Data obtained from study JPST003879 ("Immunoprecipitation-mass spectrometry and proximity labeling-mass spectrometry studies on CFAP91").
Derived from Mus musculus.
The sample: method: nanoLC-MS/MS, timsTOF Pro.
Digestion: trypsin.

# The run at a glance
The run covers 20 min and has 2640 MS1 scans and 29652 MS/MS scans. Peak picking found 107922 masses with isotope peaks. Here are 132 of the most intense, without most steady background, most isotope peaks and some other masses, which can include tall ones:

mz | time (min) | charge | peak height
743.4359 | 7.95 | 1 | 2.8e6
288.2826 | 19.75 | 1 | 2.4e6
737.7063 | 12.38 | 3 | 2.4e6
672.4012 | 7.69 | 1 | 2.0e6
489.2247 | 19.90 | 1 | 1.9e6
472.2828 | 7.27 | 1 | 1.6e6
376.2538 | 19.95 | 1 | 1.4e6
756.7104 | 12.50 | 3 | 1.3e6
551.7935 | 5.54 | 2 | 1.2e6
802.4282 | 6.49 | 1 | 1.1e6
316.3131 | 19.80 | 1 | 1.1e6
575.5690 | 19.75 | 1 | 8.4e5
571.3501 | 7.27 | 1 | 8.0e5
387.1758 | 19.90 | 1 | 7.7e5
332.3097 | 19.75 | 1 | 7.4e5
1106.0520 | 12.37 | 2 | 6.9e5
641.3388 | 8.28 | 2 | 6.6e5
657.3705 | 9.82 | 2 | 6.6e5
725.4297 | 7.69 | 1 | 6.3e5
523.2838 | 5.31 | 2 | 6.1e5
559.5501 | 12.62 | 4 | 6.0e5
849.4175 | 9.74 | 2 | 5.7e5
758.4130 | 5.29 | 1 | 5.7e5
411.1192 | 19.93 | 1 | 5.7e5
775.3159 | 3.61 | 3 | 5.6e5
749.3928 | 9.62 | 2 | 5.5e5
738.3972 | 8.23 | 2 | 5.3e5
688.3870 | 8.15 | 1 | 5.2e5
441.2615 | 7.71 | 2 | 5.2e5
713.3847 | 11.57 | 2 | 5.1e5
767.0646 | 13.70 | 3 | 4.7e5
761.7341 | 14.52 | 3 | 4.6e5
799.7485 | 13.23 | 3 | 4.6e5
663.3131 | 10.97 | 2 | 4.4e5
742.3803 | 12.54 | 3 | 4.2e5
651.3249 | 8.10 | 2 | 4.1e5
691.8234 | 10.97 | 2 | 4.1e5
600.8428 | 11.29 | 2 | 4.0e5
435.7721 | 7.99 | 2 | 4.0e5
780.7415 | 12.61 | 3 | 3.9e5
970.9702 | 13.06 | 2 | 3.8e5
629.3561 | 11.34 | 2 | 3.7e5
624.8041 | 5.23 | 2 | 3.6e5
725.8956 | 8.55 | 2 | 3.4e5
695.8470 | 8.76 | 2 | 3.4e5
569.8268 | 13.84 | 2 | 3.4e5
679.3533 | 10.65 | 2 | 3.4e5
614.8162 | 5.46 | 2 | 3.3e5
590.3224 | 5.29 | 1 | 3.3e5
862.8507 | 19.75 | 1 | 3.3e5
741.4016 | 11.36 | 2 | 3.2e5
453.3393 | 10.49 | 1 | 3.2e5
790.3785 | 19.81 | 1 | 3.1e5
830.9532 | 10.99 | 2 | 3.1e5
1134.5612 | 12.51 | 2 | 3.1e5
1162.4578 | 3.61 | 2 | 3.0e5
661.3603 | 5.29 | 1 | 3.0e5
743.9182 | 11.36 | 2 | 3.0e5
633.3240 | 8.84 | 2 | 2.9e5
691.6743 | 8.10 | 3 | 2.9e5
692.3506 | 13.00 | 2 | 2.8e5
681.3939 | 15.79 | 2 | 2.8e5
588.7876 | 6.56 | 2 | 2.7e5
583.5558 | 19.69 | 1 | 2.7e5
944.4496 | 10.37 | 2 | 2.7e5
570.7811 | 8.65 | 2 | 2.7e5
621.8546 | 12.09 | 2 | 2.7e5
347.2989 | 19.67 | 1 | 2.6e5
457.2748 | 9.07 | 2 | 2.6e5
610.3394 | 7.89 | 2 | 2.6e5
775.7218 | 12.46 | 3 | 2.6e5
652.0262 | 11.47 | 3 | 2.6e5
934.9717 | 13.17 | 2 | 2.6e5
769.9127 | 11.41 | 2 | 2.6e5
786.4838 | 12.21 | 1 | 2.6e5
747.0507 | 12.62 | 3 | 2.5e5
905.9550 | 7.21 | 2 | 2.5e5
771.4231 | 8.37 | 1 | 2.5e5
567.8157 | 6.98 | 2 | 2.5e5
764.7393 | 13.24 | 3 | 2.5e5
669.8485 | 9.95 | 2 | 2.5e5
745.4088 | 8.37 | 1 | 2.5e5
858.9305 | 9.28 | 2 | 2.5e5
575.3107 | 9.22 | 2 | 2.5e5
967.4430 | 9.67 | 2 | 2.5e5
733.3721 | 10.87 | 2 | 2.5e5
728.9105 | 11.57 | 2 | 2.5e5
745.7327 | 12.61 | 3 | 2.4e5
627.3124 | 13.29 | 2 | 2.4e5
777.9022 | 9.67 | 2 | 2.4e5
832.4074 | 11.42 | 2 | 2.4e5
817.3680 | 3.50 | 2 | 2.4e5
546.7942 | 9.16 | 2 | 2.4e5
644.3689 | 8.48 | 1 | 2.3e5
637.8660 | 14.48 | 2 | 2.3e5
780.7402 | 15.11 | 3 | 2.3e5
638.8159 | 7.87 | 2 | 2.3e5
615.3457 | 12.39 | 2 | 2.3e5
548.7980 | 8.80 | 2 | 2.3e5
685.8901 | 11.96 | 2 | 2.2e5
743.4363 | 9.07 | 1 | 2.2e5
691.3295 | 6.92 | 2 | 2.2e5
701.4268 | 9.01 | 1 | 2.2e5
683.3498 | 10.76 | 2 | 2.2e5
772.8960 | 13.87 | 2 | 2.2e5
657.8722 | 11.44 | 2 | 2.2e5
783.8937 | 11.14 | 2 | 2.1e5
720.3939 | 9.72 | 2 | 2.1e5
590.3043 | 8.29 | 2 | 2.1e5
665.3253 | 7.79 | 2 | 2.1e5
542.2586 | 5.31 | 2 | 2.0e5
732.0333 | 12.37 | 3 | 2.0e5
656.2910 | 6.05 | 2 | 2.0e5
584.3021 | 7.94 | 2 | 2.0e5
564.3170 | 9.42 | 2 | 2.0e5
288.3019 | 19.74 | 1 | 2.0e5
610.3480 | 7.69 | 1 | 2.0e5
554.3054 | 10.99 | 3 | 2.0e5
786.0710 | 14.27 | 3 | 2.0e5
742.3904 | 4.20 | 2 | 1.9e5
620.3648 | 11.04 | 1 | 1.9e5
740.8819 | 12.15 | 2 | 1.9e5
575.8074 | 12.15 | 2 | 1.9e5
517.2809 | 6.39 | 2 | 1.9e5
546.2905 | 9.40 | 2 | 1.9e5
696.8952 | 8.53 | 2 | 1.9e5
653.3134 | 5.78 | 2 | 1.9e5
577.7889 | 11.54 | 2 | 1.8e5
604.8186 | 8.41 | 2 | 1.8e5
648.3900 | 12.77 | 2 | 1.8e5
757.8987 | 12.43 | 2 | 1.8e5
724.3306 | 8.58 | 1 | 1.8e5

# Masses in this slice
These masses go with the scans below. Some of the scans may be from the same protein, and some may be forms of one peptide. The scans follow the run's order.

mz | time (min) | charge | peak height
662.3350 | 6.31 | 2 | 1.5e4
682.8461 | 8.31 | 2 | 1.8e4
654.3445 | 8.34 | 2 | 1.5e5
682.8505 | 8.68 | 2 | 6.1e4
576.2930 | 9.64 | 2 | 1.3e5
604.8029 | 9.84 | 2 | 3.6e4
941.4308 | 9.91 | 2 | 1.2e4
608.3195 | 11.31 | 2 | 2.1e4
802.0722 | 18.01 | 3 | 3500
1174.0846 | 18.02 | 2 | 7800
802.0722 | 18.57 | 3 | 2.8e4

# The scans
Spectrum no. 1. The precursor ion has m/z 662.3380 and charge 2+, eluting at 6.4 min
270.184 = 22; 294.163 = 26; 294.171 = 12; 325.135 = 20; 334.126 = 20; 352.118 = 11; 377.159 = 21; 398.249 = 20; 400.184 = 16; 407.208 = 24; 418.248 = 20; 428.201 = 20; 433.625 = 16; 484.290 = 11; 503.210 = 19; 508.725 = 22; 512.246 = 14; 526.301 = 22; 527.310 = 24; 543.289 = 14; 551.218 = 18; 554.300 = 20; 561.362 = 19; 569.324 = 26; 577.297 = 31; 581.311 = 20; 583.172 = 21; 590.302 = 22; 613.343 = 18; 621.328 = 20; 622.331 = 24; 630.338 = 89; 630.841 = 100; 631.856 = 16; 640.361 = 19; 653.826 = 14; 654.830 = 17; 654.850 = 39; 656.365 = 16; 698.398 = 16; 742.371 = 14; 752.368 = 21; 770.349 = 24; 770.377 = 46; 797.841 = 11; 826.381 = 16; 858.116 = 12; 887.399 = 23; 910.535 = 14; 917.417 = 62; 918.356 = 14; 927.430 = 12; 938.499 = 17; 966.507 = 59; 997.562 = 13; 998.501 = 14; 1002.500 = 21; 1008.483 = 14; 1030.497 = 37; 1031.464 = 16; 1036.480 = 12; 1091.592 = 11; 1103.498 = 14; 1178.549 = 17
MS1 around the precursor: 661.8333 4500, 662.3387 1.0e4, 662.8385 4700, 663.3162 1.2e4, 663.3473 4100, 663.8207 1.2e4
What it could be:
* RLQQEDM[Oxidation]IFK	99%
Matched peaks:
270.184 = 22 <?>; 294.163 = 26 <?>; 294.171 = 12 <?>; 325.135 = 20 <?>; 334.126 = 20 <?>; 352.118 = 11 <?>; 377.159 = 21 <?>; 398.249 = 20 <b3>; 400.184 = 16 <?>; 407.208 = 24 <?>; 418.248 = 20 <?>; 428.201 = 20 <?>; 433.625 = 16 <?>; 484.290 = 11 <?>; 503.210 = 19 <?>; 508.725 = 22 <?>; 512.246 = 14 <?>; 526.301 = 22 <?>; 527.310 = 24 <?>; 543.289 = 14 <?>; 551.218 = 18 <?>; 554.300 = 20 <y4>; 561.362 = 19 <?>; 569.324 = 26 <?>; 577.297 = 31 <?>; 581.311 = 20 <?>; 583.172 = 21 <?>; 590.302 = 22 <?>; 613.343 = 18 <?>; 621.328 = 20 <?>; 622.331 = 24 <?>; 630.338 = 89 <parent-64^2+>; 630.841 = 100 <parent-64^2+ M+1>; 631.856 = 16 <?>; 640.361 = 19 <?>; 653.826 = 14 <parent-17^2+>; 654.830 = 17 <?>; 654.850 = 39 <?>; 656.365 = 16 <?>; 698.398 = 16 <?>; 742.371 = 14 <?>; 752.368 = 21 <b6-18>; 770.349 = 24 <?>; 770.377 = 46 <b6>; 797.841 = 11 <?>; 826.381 = 16 <?>; 858.116 = 12 <?>; 887.399 = 23 <?>; 910.535 = 14 <?>; 917.417 = 62 <b7>; 918.356 = 14 <?>; 927.430 = 12 <?>; 938.499 = 17 <?>; 966.507 = 59 <?>; 997.562 = 13 <?>; 998.501 = 14 <?>; 1002.500 = 21 <a8>; 1008.483 = 14 <?>; 1030.497 = 37 <b8>; 1031.464 = 16 <?>; 1036.480 = 12 <y8-18>; 1091.592 = 11 <?>; 1103.498 = 14 <?>; 1178.549 = 17 <?>

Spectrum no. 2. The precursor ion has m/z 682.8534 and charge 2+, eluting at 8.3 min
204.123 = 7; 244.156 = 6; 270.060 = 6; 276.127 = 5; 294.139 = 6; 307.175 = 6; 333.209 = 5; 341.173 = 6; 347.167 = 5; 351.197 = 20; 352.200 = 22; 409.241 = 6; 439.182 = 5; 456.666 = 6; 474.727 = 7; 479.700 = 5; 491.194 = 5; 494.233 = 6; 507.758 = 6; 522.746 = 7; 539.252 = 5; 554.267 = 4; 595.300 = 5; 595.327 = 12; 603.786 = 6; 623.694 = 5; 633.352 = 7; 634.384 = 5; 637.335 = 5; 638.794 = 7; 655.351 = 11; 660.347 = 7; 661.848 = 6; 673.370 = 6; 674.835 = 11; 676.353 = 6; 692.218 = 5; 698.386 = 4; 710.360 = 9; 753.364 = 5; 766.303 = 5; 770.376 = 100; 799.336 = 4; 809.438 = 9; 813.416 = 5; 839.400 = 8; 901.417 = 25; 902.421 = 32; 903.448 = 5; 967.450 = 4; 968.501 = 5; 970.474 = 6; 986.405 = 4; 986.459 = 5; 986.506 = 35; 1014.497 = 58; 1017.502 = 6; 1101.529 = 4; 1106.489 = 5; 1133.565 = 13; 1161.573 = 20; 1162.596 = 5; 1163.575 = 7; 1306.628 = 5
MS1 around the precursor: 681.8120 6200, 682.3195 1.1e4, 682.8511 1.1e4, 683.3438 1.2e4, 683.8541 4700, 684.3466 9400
What it could be: no peptide assigned

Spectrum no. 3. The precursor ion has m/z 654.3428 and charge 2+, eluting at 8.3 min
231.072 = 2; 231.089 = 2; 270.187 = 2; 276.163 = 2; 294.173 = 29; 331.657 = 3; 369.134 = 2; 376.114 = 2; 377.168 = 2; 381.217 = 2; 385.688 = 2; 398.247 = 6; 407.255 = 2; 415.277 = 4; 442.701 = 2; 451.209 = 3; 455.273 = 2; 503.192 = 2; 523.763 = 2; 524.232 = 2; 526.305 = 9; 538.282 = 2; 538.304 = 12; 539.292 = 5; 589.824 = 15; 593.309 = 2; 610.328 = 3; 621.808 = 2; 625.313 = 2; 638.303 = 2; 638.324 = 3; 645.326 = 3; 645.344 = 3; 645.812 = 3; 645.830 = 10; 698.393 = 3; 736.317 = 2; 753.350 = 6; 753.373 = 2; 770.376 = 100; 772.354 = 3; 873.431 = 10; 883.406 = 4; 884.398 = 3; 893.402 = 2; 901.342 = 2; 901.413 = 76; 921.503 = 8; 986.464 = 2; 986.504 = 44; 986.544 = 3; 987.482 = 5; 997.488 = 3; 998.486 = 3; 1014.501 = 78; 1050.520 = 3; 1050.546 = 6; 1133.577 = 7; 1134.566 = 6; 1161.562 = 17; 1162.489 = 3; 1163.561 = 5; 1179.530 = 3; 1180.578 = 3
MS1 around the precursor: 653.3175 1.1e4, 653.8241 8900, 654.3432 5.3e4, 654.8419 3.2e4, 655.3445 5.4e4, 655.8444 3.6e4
Relative to scan 1, the neutral mass is about 15.99 Da lighter. Shared peaks include that scan's b3 and b6. Moved by the same mass: that scan's b7 to 901.413, b8 to 1014.501, y4 to 538.304.
What it could be:
* RLQQEDMIFK	99%
Matched peaks:
231.072 = 2 <?>; 231.089 = 2 <?>; 270.187 = 2 <b2>; 276.163 = 2 <?>; 294.173 = 29 <?>; 331.657 = 3 <?>; 369.134 = 2 <?>; 376.114 = 2 <int EDM>; 377.168 = 2 <?>; 381.217 = 2 <b3-17>; 385.688 = 2 <b6^2+>; 398.247 = 6 <b3>; 407.255 = 2 <y3>; 415.277 = 4 <?>; 442.701 = 2 <b7-17^2+>; 451.209 = 3 <b7^2+>; 455.273 = 2 <?>; 503.192 = 2 <?>; 523.763 = 2 <?>; 524.232 = 2 <?>; 526.305 = 9 <b4>; 538.282 = 2 <?>; 538.304 = 12 <y4>; 539.292 = 5 <?>; 589.824 = 15 <?>; 593.309 = 2 <?>; 610.328 = 3 <?>; 621.808 = 2 <?>; 625.313 = 2 <?>; 638.303 = 2 <?>; 638.324 = 3 <b5-17>; 645.326 = 3 <parent-18^2+>; 645.344 = 3 <?>; 645.812 = 3 <?>; 645.830 = 10 <parent-17^2+>; 698.393 = 3 <?>; 736.317 = 2 <?>; 753.350 = 6 <b6-17>; 753.373 = 2 <?>; 770.376 = 100 <b6>; 772.354 = 3 <?>; 873.431 = 10 <?>; 883.406 = 4 <b7-18>; 884.398 = 3 <b7-17>; 893.402 = 2 <y7-17>; 901.342 = 2 <?>; 901.413 = 76 <b7>; 921.503 = 8 <?>; 986.464 = 2 <?>; 986.504 = 44 <a8>; 986.544 = 3 <?>; 987.482 = 5 <?>; 997.488 = 3 <?>; 998.486 = 3 <?>; 1014.501 = 78 <b8>; 1050.520 = 3 <?>; 1050.546 = 6 <?>; 1133.577 = 7 <?>; 1134.566 = 6 <?>; 1161.562 = 17 <b9>; 1162.489 = 3 <?>; 1163.561 = 5 <?>; 1179.530 = 3 <?>; 1180.578 = 3 <?>

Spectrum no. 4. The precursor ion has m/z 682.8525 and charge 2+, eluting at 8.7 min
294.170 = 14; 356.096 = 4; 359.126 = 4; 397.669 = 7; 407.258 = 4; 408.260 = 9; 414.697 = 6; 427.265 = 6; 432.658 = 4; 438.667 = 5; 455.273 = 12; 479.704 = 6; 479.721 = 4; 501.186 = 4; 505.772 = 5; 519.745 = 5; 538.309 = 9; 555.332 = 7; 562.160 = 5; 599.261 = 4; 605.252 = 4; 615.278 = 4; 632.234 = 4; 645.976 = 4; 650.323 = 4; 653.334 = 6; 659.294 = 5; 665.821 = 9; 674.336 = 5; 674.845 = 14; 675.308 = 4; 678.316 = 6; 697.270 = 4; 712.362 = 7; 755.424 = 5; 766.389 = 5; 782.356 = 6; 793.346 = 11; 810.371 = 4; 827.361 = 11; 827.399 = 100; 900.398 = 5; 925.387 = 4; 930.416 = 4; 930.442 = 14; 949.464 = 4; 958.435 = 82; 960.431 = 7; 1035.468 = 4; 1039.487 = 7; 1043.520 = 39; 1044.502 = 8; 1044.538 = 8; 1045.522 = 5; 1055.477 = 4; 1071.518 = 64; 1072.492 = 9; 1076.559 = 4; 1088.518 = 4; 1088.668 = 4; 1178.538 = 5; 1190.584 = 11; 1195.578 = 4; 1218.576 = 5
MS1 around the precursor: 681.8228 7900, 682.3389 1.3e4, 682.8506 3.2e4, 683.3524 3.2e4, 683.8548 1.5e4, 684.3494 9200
What it could be:
* [Carbamidomethyl]-RLQQEDMIFK	35%
Matched peaks:
294.170 = 14 <?>; 356.096 = 4 <?>; 359.126 = 4 <?>; 397.669 = 7 <?>; 407.258 = 4 <y3>; 408.260 = 9 <?>; 414.697 = 6 <?>; 427.265 = 6 <?>; 432.658 = 4 <?>; 438.667 = 5 <?>; 455.273 = 12 <b3>; 479.704 = 6 <?>; 479.721 = 4 <b7^2+>; 501.186 = 4 <?>; 505.772 = 5 <?>; 519.745 = 5 <y8^2+>; 538.309 = 9 <y4>; 555.332 = 7 <?>; 562.160 = 5 <?>; 599.261 = 4 <?>; 605.252 = 4 <?>; 615.278 = 4 <?>; 632.234 = 4 <?>; 645.976 = 4 <?>; 650.323 = 4 <?>; 653.334 = 6 <y5>; 659.294 = 5 <?>; 665.821 = 9 <?>; 674.336 = 5 <parent-17^2+>; 674.845 = 14 <?>; 675.308 = 4 <?>; 678.316 = 6 <?>; 697.270 = 4 <?>; 712.362 = 7 <b5>; 755.424 = 5 <?>; 766.389 = 5 <?>; 782.356 = 6 <y6>; 793.346 = 11 <?>; 810.371 = 4 <b6-17>; 827.361 = 11 <?>; 827.399 = 100 <b6>; 900.398 = 5 <?>; 925.387 = 4 <?>; 930.416 = 4 <?>; 930.442 = 14 <a7>; 949.464 = 4 <?>; 958.435 = 82 <b7>; 960.431 = 7 <?>; 1035.468 = 4 <?>; 1039.487 = 7 <?>; 1043.520 = 39 <a8>; 1044.502 = 8 <?>; 1044.538 = 8 <?>; 1045.522 = 5 <?>; 1055.477 = 4 <?>; 1071.518 = 64 <b8>; 1072.492 = 9 <?>; 1076.559 = 4 <?>; 1088.518 = 4 <?>; 1088.668 = 4 <?>; 1178.538 = 5 <?>; 1190.584 = 11 <a9>; 1195.578 = 4 <?>; 1218.576 = 5 <b9>

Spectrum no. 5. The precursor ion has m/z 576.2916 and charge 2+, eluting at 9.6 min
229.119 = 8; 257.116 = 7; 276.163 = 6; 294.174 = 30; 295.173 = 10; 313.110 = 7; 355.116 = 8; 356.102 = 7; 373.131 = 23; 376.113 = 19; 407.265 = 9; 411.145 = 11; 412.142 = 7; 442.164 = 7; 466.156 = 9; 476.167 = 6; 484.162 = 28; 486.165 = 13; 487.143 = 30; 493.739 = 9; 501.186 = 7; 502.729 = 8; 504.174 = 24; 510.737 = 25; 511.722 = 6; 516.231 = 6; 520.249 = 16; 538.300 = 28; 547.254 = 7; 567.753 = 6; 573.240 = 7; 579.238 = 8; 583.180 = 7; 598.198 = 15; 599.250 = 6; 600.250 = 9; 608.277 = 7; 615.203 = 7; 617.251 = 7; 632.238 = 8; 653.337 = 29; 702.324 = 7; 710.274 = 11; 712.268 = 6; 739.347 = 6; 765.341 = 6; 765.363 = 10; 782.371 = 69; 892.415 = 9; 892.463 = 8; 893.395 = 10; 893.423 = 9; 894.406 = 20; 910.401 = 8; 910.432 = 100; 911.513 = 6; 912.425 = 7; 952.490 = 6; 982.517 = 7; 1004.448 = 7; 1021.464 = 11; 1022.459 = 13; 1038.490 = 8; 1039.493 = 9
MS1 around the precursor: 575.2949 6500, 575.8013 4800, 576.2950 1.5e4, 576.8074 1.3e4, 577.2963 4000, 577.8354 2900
What it could be:
* LQQEDMIFK	99%
Matched peaks:
229.119 = 8 <?>; 257.116 = 7 <?>; 276.163 = 6 <?>; 294.174 = 30 <?>; 295.173 = 10 <?>; 313.110 = 7 <?>; 355.116 = 8 <?>; 356.102 = 7 <?>; 373.131 = 23 <?>; 376.113 = 19 <?>; 407.265 = 9 <y3>; 411.145 = 11 <?>; 412.142 = 7 <?>; 442.164 = 7 <?>; 466.156 = 9 <?>; 476.167 = 6 <?>; 484.162 = 28 <?>; 486.165 = 13 <?>; 487.143 = 30 <?>; 493.739 = 9 <?>; 501.186 = 7 <?>; 502.729 = 8 <?>; 504.174 = 24 <int QEDM>; 510.737 = 25 <y8-18^2+>; 511.722 = 6 <?>; 516.231 = 6 <?>; 520.249 = 16 <?>; 538.300 = 28 <y4>; 547.254 = 7 <?>; 567.753 = 6 <?>; 573.240 = 7 <?>; 579.238 = 8 <?>; 583.180 = 7 <?>; 598.198 = 15 <?>; 599.250 = 6 <?>; 600.250 = 9 <?>; 608.277 = 7 <?>; 615.203 = 7 <?>; 617.251 = 7 <?>; 632.238 = 8 <?>; 653.337 = 29 <y5>; 702.324 = 7 <?>; 710.274 = 11 <?>; 712.268 = 6 <?>; 739.347 = 6 <?>; 765.341 = 6 <y6-17>; 765.363 = 10 <?>; 782.371 = 69 <y6>; 892.415 = 9 <y7-18>; 892.463 = 8 <?>; 893.395 = 10 <y7-17>; 893.423 = 9 <y7-18 M+1>; 894.406 = 20 <?>; 910.401 = 8 <?>; 910.432 = 100 <y7>; 911.513 = 6 <?>; 912.425 = 7 <?>; 952.490 = 6 <?>; 982.517 = 7 <?>; 1004.448 = 7 <?>; 1021.464 = 11 <y8-17>; 1022.459 = 13 <y8-17 M+1>; 1038.490 = 8 <y8>; 1039.493 = 9 <y8 M+1>

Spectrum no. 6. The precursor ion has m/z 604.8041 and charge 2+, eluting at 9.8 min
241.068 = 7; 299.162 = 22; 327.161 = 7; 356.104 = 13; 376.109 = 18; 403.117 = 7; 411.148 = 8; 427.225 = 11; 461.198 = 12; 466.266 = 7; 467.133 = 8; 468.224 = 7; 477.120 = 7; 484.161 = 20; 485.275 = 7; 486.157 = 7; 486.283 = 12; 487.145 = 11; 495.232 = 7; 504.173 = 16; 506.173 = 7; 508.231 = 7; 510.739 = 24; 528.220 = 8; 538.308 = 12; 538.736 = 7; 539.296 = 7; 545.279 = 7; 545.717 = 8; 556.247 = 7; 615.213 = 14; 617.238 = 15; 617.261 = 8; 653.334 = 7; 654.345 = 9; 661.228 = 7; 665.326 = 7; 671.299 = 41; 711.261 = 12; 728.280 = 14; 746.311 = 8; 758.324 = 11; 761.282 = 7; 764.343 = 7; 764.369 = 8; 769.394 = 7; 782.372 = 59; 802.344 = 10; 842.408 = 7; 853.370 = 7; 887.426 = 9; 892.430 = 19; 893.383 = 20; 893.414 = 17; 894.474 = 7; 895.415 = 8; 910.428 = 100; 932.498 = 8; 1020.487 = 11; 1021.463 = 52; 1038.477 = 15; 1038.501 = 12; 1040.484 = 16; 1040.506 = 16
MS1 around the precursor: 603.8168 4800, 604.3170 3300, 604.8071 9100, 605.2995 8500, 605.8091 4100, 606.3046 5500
Against scan 5, the neutral mass is about 57.02 Da heavier. Shared peaks include that scan's y4, y5, y6, y7 and y8.
What it could be:
* [Carbamidomethyl]-LQQEDMIFK	90%
Matched peaks:
241.068 = 7 <?>; 299.162 = 22 <?>; 327.161 = 7 <?>; 356.104 = 13 <?>; 376.109 = 18 <?>; 403.117 = 7 <?>; 411.148 = 8 <?>; 427.225 = 11 <b3>; 461.198 = 12 <?>; 466.266 = 7 <?>; 467.133 = 8 <?>; 468.224 = 7 <?>; 477.120 = 7 <?>; 484.161 = 20 <?>; 485.275 = 7 <?>; 486.157 = 7 <?>; 486.283 = 12 <?>; 487.145 = 11 <?>; 495.232 = 7 <?>; 504.173 = 16 <int QEDM>; 506.173 = 7 <?>; 508.231 = 7 <?>; 510.739 = 24 <y8-18^2+>; 528.220 = 8 <?>; 538.308 = 12 <y4>; 538.736 = 7 <?>; 539.296 = 7 <?>; 545.279 = 7 <?>; 545.717 = 8 <?>; 556.247 = 7 <?>; 615.213 = 14 <?>; 617.238 = 15 <?>; 617.261 = 8 <?>; 653.334 = 7 <y5>; 654.345 = 9 <?>; 661.228 = 7 <?>; 665.326 = 7 <?>; 671.299 = 41 <b5>; 711.261 = 12 <?>; 728.280 = 14 <?>; 746.311 = 8 <?>; 758.324 = 11 <?>; 761.282 = 7 <?>; 764.343 = 7 <?>; 764.369 = 8 <y6-18>; 769.394 = 7 <?>; 782.372 = 59 <y6>; 802.344 = 10 <b6>; 842.408 = 7 <?>; 853.370 = 7 <?>; 887.426 = 9 <?>; 892.430 = 19 <y7-18>; 893.383 = 20 <?>; 893.414 = 17 <y7-17>; 894.474 = 7 <?>; 895.415 = 8 <?>; 910.428 = 100 <y7>; 932.498 = 8 <?>; 1020.487 = 11 <y8-18>; 1021.463 = 52 <y8-17>; 1038.477 = 15 <?>; 1038.501 = 12 <y8>; 1040.484 = 16 <?>; 1040.506 = 16 <?>

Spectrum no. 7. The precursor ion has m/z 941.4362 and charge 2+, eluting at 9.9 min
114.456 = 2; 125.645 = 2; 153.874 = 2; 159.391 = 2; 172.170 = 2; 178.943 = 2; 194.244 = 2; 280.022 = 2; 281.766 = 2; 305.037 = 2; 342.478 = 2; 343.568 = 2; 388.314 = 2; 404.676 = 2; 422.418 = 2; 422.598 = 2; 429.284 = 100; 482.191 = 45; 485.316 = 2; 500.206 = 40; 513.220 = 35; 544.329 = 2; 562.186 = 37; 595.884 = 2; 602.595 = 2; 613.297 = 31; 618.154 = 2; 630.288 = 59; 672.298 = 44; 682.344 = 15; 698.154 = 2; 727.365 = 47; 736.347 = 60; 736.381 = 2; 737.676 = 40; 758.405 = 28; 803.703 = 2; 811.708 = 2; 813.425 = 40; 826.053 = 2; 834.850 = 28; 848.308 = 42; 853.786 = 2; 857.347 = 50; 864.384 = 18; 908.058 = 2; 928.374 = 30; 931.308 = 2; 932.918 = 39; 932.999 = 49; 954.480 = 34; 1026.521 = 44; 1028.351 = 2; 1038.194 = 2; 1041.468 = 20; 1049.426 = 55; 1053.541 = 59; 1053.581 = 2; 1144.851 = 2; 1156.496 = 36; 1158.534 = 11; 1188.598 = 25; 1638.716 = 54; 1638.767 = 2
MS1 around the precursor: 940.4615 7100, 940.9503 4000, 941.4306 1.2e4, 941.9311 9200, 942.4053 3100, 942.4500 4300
What it could be: no confident match

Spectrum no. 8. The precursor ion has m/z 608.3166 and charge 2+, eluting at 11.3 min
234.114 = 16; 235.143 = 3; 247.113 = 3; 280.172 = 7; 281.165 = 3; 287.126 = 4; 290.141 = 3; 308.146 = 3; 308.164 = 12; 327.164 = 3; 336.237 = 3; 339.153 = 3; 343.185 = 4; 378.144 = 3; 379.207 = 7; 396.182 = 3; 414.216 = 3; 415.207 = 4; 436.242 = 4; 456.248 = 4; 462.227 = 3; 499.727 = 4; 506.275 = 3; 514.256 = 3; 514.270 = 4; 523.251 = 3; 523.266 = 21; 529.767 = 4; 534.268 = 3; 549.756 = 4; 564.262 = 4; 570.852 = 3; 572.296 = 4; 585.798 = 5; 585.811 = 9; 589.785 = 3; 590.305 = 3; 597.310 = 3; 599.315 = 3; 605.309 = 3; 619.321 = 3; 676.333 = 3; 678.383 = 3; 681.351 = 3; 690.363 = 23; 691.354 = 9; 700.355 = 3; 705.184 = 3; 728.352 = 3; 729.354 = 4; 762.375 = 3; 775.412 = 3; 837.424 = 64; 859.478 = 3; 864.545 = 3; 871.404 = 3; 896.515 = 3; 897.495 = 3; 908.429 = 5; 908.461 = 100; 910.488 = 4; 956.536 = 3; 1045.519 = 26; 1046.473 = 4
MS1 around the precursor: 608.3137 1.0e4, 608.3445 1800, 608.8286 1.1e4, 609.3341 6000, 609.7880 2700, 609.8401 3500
What it could be:
* [Carbamidomethyl]-IHAFAMLAER	85%
Matched peaks:
234.114 = 16 <?>; 235.143 = 3 <?>; 247.113 = 3 <?>; 280.172 = 7 <a2>; 281.165 = 3 <?>; 287.126 = 4 <?>; 290.141 = 3 <?>; 308.146 = 3 <?>; 308.164 = 12 <?>; 327.164 = 3 <?>; 336.237 = 3 <?>; 339.153 = 3 <?>; 343.185 = 4 <?>; 378.144 = 3 <?>; 379.207 = 7 <b3>; 396.182 = 3 <?>; 414.216 = 3 <?>; 415.207 = 4 <?>; 436.242 = 4 <?>; 456.248 = 4 <?>; 462.227 = 3 <?>; 499.727 = 4 <?>; 506.275 = 3 <?>; 514.256 = 3 <y9-18^2+>; 514.270 = 4 <?>; 523.251 = 3 <?>; 523.266 = 21 <y9^2+>; 529.767 = 4 <?>; 534.268 = 3 <?>; 549.756 = 4 <?>; 564.262 = 4 <?>; 570.852 = 3 <?>; 572.296 = 4 <?>; 585.798 = 5 <?>; 585.811 = 9 <?>; 589.785 = 3 <?>; 590.305 = 3 <?>; 597.310 = 3 <b5>; 599.315 = 3 <parent-18^2+>; 605.309 = 3 <?>; 619.321 = 3 <y5>; 676.333 = 3 <?>; 678.383 = 3 <?>; 681.351 = 3 <?>; 690.363 = 23 <y6>; 691.354 = 9 <?>; 700.355 = 3 <a6>; 705.184 = 3 <?>; 728.352 = 3 <b6>; 729.354 = 4 <?>; 762.375 = 3 <?>; 775.412 = 3 <?>; 837.424 = 64 <y7>; 859.478 = 3 <?>; 864.545 = 3 <?>; 871.404 = 3 <?>; 896.515 = 3 <?>; 897.495 = 3 <?>; 908.429 = 5 <?>; 908.461 = 100 <y8>; 910.488 = 4 <?>; 956.536 = 3 <?>; 1045.519 = 26 <y9>; 1046.473 = 4 <?>

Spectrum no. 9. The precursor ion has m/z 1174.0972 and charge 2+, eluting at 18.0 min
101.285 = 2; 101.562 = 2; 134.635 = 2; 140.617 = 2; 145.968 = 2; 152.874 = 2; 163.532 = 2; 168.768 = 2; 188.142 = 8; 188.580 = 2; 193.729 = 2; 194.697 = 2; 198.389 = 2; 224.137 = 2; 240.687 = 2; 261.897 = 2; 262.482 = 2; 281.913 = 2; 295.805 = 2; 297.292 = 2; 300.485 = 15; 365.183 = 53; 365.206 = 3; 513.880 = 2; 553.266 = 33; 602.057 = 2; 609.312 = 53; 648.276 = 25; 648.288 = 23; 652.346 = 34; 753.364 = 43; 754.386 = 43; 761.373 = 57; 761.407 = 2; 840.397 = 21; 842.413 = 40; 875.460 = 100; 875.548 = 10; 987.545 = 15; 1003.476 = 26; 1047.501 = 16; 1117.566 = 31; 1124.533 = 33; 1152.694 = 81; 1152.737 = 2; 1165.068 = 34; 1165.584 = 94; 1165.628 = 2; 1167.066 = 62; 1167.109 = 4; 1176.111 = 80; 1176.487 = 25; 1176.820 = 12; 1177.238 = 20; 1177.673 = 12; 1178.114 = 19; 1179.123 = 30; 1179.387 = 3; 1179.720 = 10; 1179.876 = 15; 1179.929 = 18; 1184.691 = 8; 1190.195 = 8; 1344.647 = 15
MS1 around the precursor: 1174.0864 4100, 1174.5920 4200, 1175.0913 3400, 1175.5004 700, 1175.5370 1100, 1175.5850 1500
What it could be:
* VHQSTVTSYLEDIILNTEER	90%
Matched peaks:
101.285 = 2 <?>; 101.562 = 2 <?>; 134.635 = 2 <?>; 140.617 = 2 <?>; 145.968 = 2 <?>; 152.874 = 2 <?>; 163.532 = 2 <?>; 168.768 = 2 <?>; 188.142 = 8 <?>; 188.580 = 2 <?>; 193.729 = 2 <?>; 194.697 = 2 <?>; 198.389 = 2 <?>; 224.137 = 2 <?>; 240.687 = 2 <?>; 261.897 = 2 <?>; 262.482 = 2 <?>; 281.913 = 2 <?>; 295.805 = 2 <?>; 297.292 = 2 <?>; 300.485 = 15 <?>; 365.183 = 53 <?>; 365.206 = 3 <?>; 513.880 = 2 <?>; 553.266 = 33 <b5>; 602.057 = 2 <?>; 609.312 = 53 <?>; 648.276 = 25 <?>; 648.288 = 23 <y5>; 652.346 = 34 <b6>; 753.364 = 43 <?>; 754.386 = 43 <y12^2+>; 761.373 = 57 <y6>; 761.407 = 2 <?>; 840.397 = 21 <?>; 842.413 = 40 <?>; 875.460 = 100 <?>; 875.548 = 10 <?>; 987.545 = 15 <y8>; 1003.476 = 26 <b9>; 1047.501 = 16 <y18-17^2+>; 1117.566 = 31 <?>; 1124.533 = 33 <y19^2+>; 1152.694 = 81 <?>; 1152.737 = 2 <?>; 1165.068 = 34 <parent-18^2+>; 1165.584 = 94 <parent-17^2+>; 1165.628 = 2 <?>; 1167.066 = 62 <?>; 1167.109 = 4 <?>; 1176.111 = 80 <?>; 1176.487 = 25 <?>; 1176.820 = 12 <?>; 1177.238 = 20 <?>; 1177.673 = 12 <?>; 1178.114 = 19 <?>; 1179.123 = 30 <?>; 1179.387 = 3 <?>; 1179.720 = 10 <?>; 1179.876 = 15 <?>; 1179.929 = 18 <?>; 1184.691 = 8 <?>; 1190.195 = 8 <?>; 1344.647 = 15 <?>

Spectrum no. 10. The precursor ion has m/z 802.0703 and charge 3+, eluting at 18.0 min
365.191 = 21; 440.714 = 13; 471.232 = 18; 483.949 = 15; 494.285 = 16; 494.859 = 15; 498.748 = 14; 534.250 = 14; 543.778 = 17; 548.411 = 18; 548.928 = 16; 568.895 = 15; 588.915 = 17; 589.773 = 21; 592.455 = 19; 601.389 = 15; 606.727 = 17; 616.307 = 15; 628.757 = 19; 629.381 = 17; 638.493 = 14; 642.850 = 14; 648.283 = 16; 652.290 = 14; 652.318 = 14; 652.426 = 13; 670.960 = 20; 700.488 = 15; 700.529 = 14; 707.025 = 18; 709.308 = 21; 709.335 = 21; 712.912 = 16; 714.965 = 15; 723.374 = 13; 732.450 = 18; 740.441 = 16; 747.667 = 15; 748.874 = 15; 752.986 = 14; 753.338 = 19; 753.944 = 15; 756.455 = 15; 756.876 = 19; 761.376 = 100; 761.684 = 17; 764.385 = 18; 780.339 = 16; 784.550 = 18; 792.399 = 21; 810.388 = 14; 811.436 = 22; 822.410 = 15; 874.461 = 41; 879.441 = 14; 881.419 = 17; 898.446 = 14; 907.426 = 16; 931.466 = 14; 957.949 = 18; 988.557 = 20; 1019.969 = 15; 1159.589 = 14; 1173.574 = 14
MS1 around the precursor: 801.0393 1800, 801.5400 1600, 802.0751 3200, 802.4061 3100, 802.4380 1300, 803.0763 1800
What it could be: unassigned

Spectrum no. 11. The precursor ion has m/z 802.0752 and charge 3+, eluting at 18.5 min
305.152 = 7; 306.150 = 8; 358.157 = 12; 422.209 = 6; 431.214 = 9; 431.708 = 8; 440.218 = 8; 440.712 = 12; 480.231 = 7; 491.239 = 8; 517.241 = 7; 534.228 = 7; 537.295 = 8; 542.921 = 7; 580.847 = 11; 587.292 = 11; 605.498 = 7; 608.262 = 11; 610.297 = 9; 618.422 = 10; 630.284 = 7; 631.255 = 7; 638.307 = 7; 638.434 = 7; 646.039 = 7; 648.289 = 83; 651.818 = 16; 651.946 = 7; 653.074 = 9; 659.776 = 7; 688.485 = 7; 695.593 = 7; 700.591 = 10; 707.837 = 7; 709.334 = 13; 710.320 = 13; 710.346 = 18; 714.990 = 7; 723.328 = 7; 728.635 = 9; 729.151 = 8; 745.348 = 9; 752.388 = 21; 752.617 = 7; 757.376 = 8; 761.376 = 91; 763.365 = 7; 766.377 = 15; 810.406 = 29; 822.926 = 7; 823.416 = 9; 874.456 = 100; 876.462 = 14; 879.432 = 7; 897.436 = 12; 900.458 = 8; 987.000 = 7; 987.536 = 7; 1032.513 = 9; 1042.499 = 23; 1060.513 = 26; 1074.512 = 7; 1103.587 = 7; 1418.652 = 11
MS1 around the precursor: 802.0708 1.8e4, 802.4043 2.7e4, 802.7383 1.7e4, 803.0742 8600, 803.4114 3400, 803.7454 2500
What it could be:
* [Carbamidomethyl]-VHQSTVTSYLEDIILNTEER	45%
* VH[Carbamidomethyl]QSTVTSYLEDIILNTEER	25%
Matched peaks, taking the likeliest candidate:
305.152 = 7 <?>; 306.150 = 8 <?>; 358.157 = 12 <int LED>; 422.209 = 6 <b3>; 431.214 = 9 <?>; 431.708 = 8 <?>; 440.218 = 8 <b8-18^2+>; 440.712 = 12 <b8-17^2+>; 480.231 = 7 <?>; 491.239 = 8 <b4-18>; 517.241 = 7 <?>; 534.228 = 7 <?>; 537.295 = 8 <?>; 542.921 = 7 <?>; 580.847 = 11 <?>; 587.292 = 11 <b10^2+>; 605.498 = 7 <?>; 608.262 = 11 <?>; 610.297 = 9 <b5>; 618.422 = 10 <?>; 630.284 = 7 <y5-18>; 631.255 = 7 <y5-17>; 638.307 = 7 <?>; 638.434 = 7 <?>; 646.039 = 7 <?>; 648.289 = 83 <y5>; 651.818 = 16 <b11^2+>; 651.946 = 7 <?>; 653.074 = 9 <?>; 659.776 = 7 <?>; 688.485 = 7 <?>; 695.593 = 7 <?>; 700.591 = 10 <?>; 707.837 = 7 <?>; 709.334 = 13 <b12^2+>; 710.320 = 13 <?>; 710.346 = 18 <?>; 714.990 = 7 <?>; 723.328 = 7 <?>; 728.635 = 9 <?>; 729.151 = 8 <?>; 745.348 = 9 <?>; 752.388 = 21 <?>; 752.617 = 7 <?>; 757.376 = 8 <b13-17^2+>; 761.376 = 91 <y6>; 763.365 = 7 <?>; 766.377 = 15 <?>; 810.406 = 29 <b7>; 822.926 = 7 <?>; 823.416 = 9 <?>; 874.456 = 100 <y7>; 876.462 = 14 <?>; 879.432 = 7 <b8-18>; 897.436 = 12 <b8>; 900.458 = 8 <?>; 987.000 = 7 <?>; 987.536 = 7 <y8>; 1032.513 = 9 <?>; 1042.499 = 23 <b9-18>; 1060.513 = 26 <b9>; 1074.512 = 7 <?>; 1103.587 = 7 <?>; 1418.652 = 11 <?>

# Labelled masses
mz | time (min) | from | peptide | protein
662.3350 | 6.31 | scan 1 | RLQQEDM[Oxidation]IFK | Cfap91
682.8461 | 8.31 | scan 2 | unknown | -
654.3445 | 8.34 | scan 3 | RLQQEDMIFK | Cfap91
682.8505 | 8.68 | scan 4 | [Carbamidomethyl]-RLQQEDMIFK (only a guess) | Cfap91, if the peptide is right
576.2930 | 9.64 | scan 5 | LQQEDMIFK | Cfap91
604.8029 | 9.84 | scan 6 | [Carbamidomethyl]-LQQEDMIFK | Cfap91
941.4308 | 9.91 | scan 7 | unknown | -
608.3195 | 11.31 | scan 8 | [Carbamidomethyl]-IHAFAMLAER | Cfap91
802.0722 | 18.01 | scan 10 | unknown | -
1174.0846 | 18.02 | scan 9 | VHQSTVTSYLEDIILNTEER | Cfap91
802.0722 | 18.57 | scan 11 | [Carbamidomethyl]-VHQSTVTSYLEDIILNTEER (only a guess) | Cfap91, if the peptide is right

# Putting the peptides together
- Scans 1, 3, 5, 6, 8 and 9: 4 peptides of Cilia- and flagella-associated protein 91 (Cfap91, Q8BRC6). These scans cover residues 595-604, 623-632 and 637-656 of its 783 residues. Scans 4 and 11 may belong here too.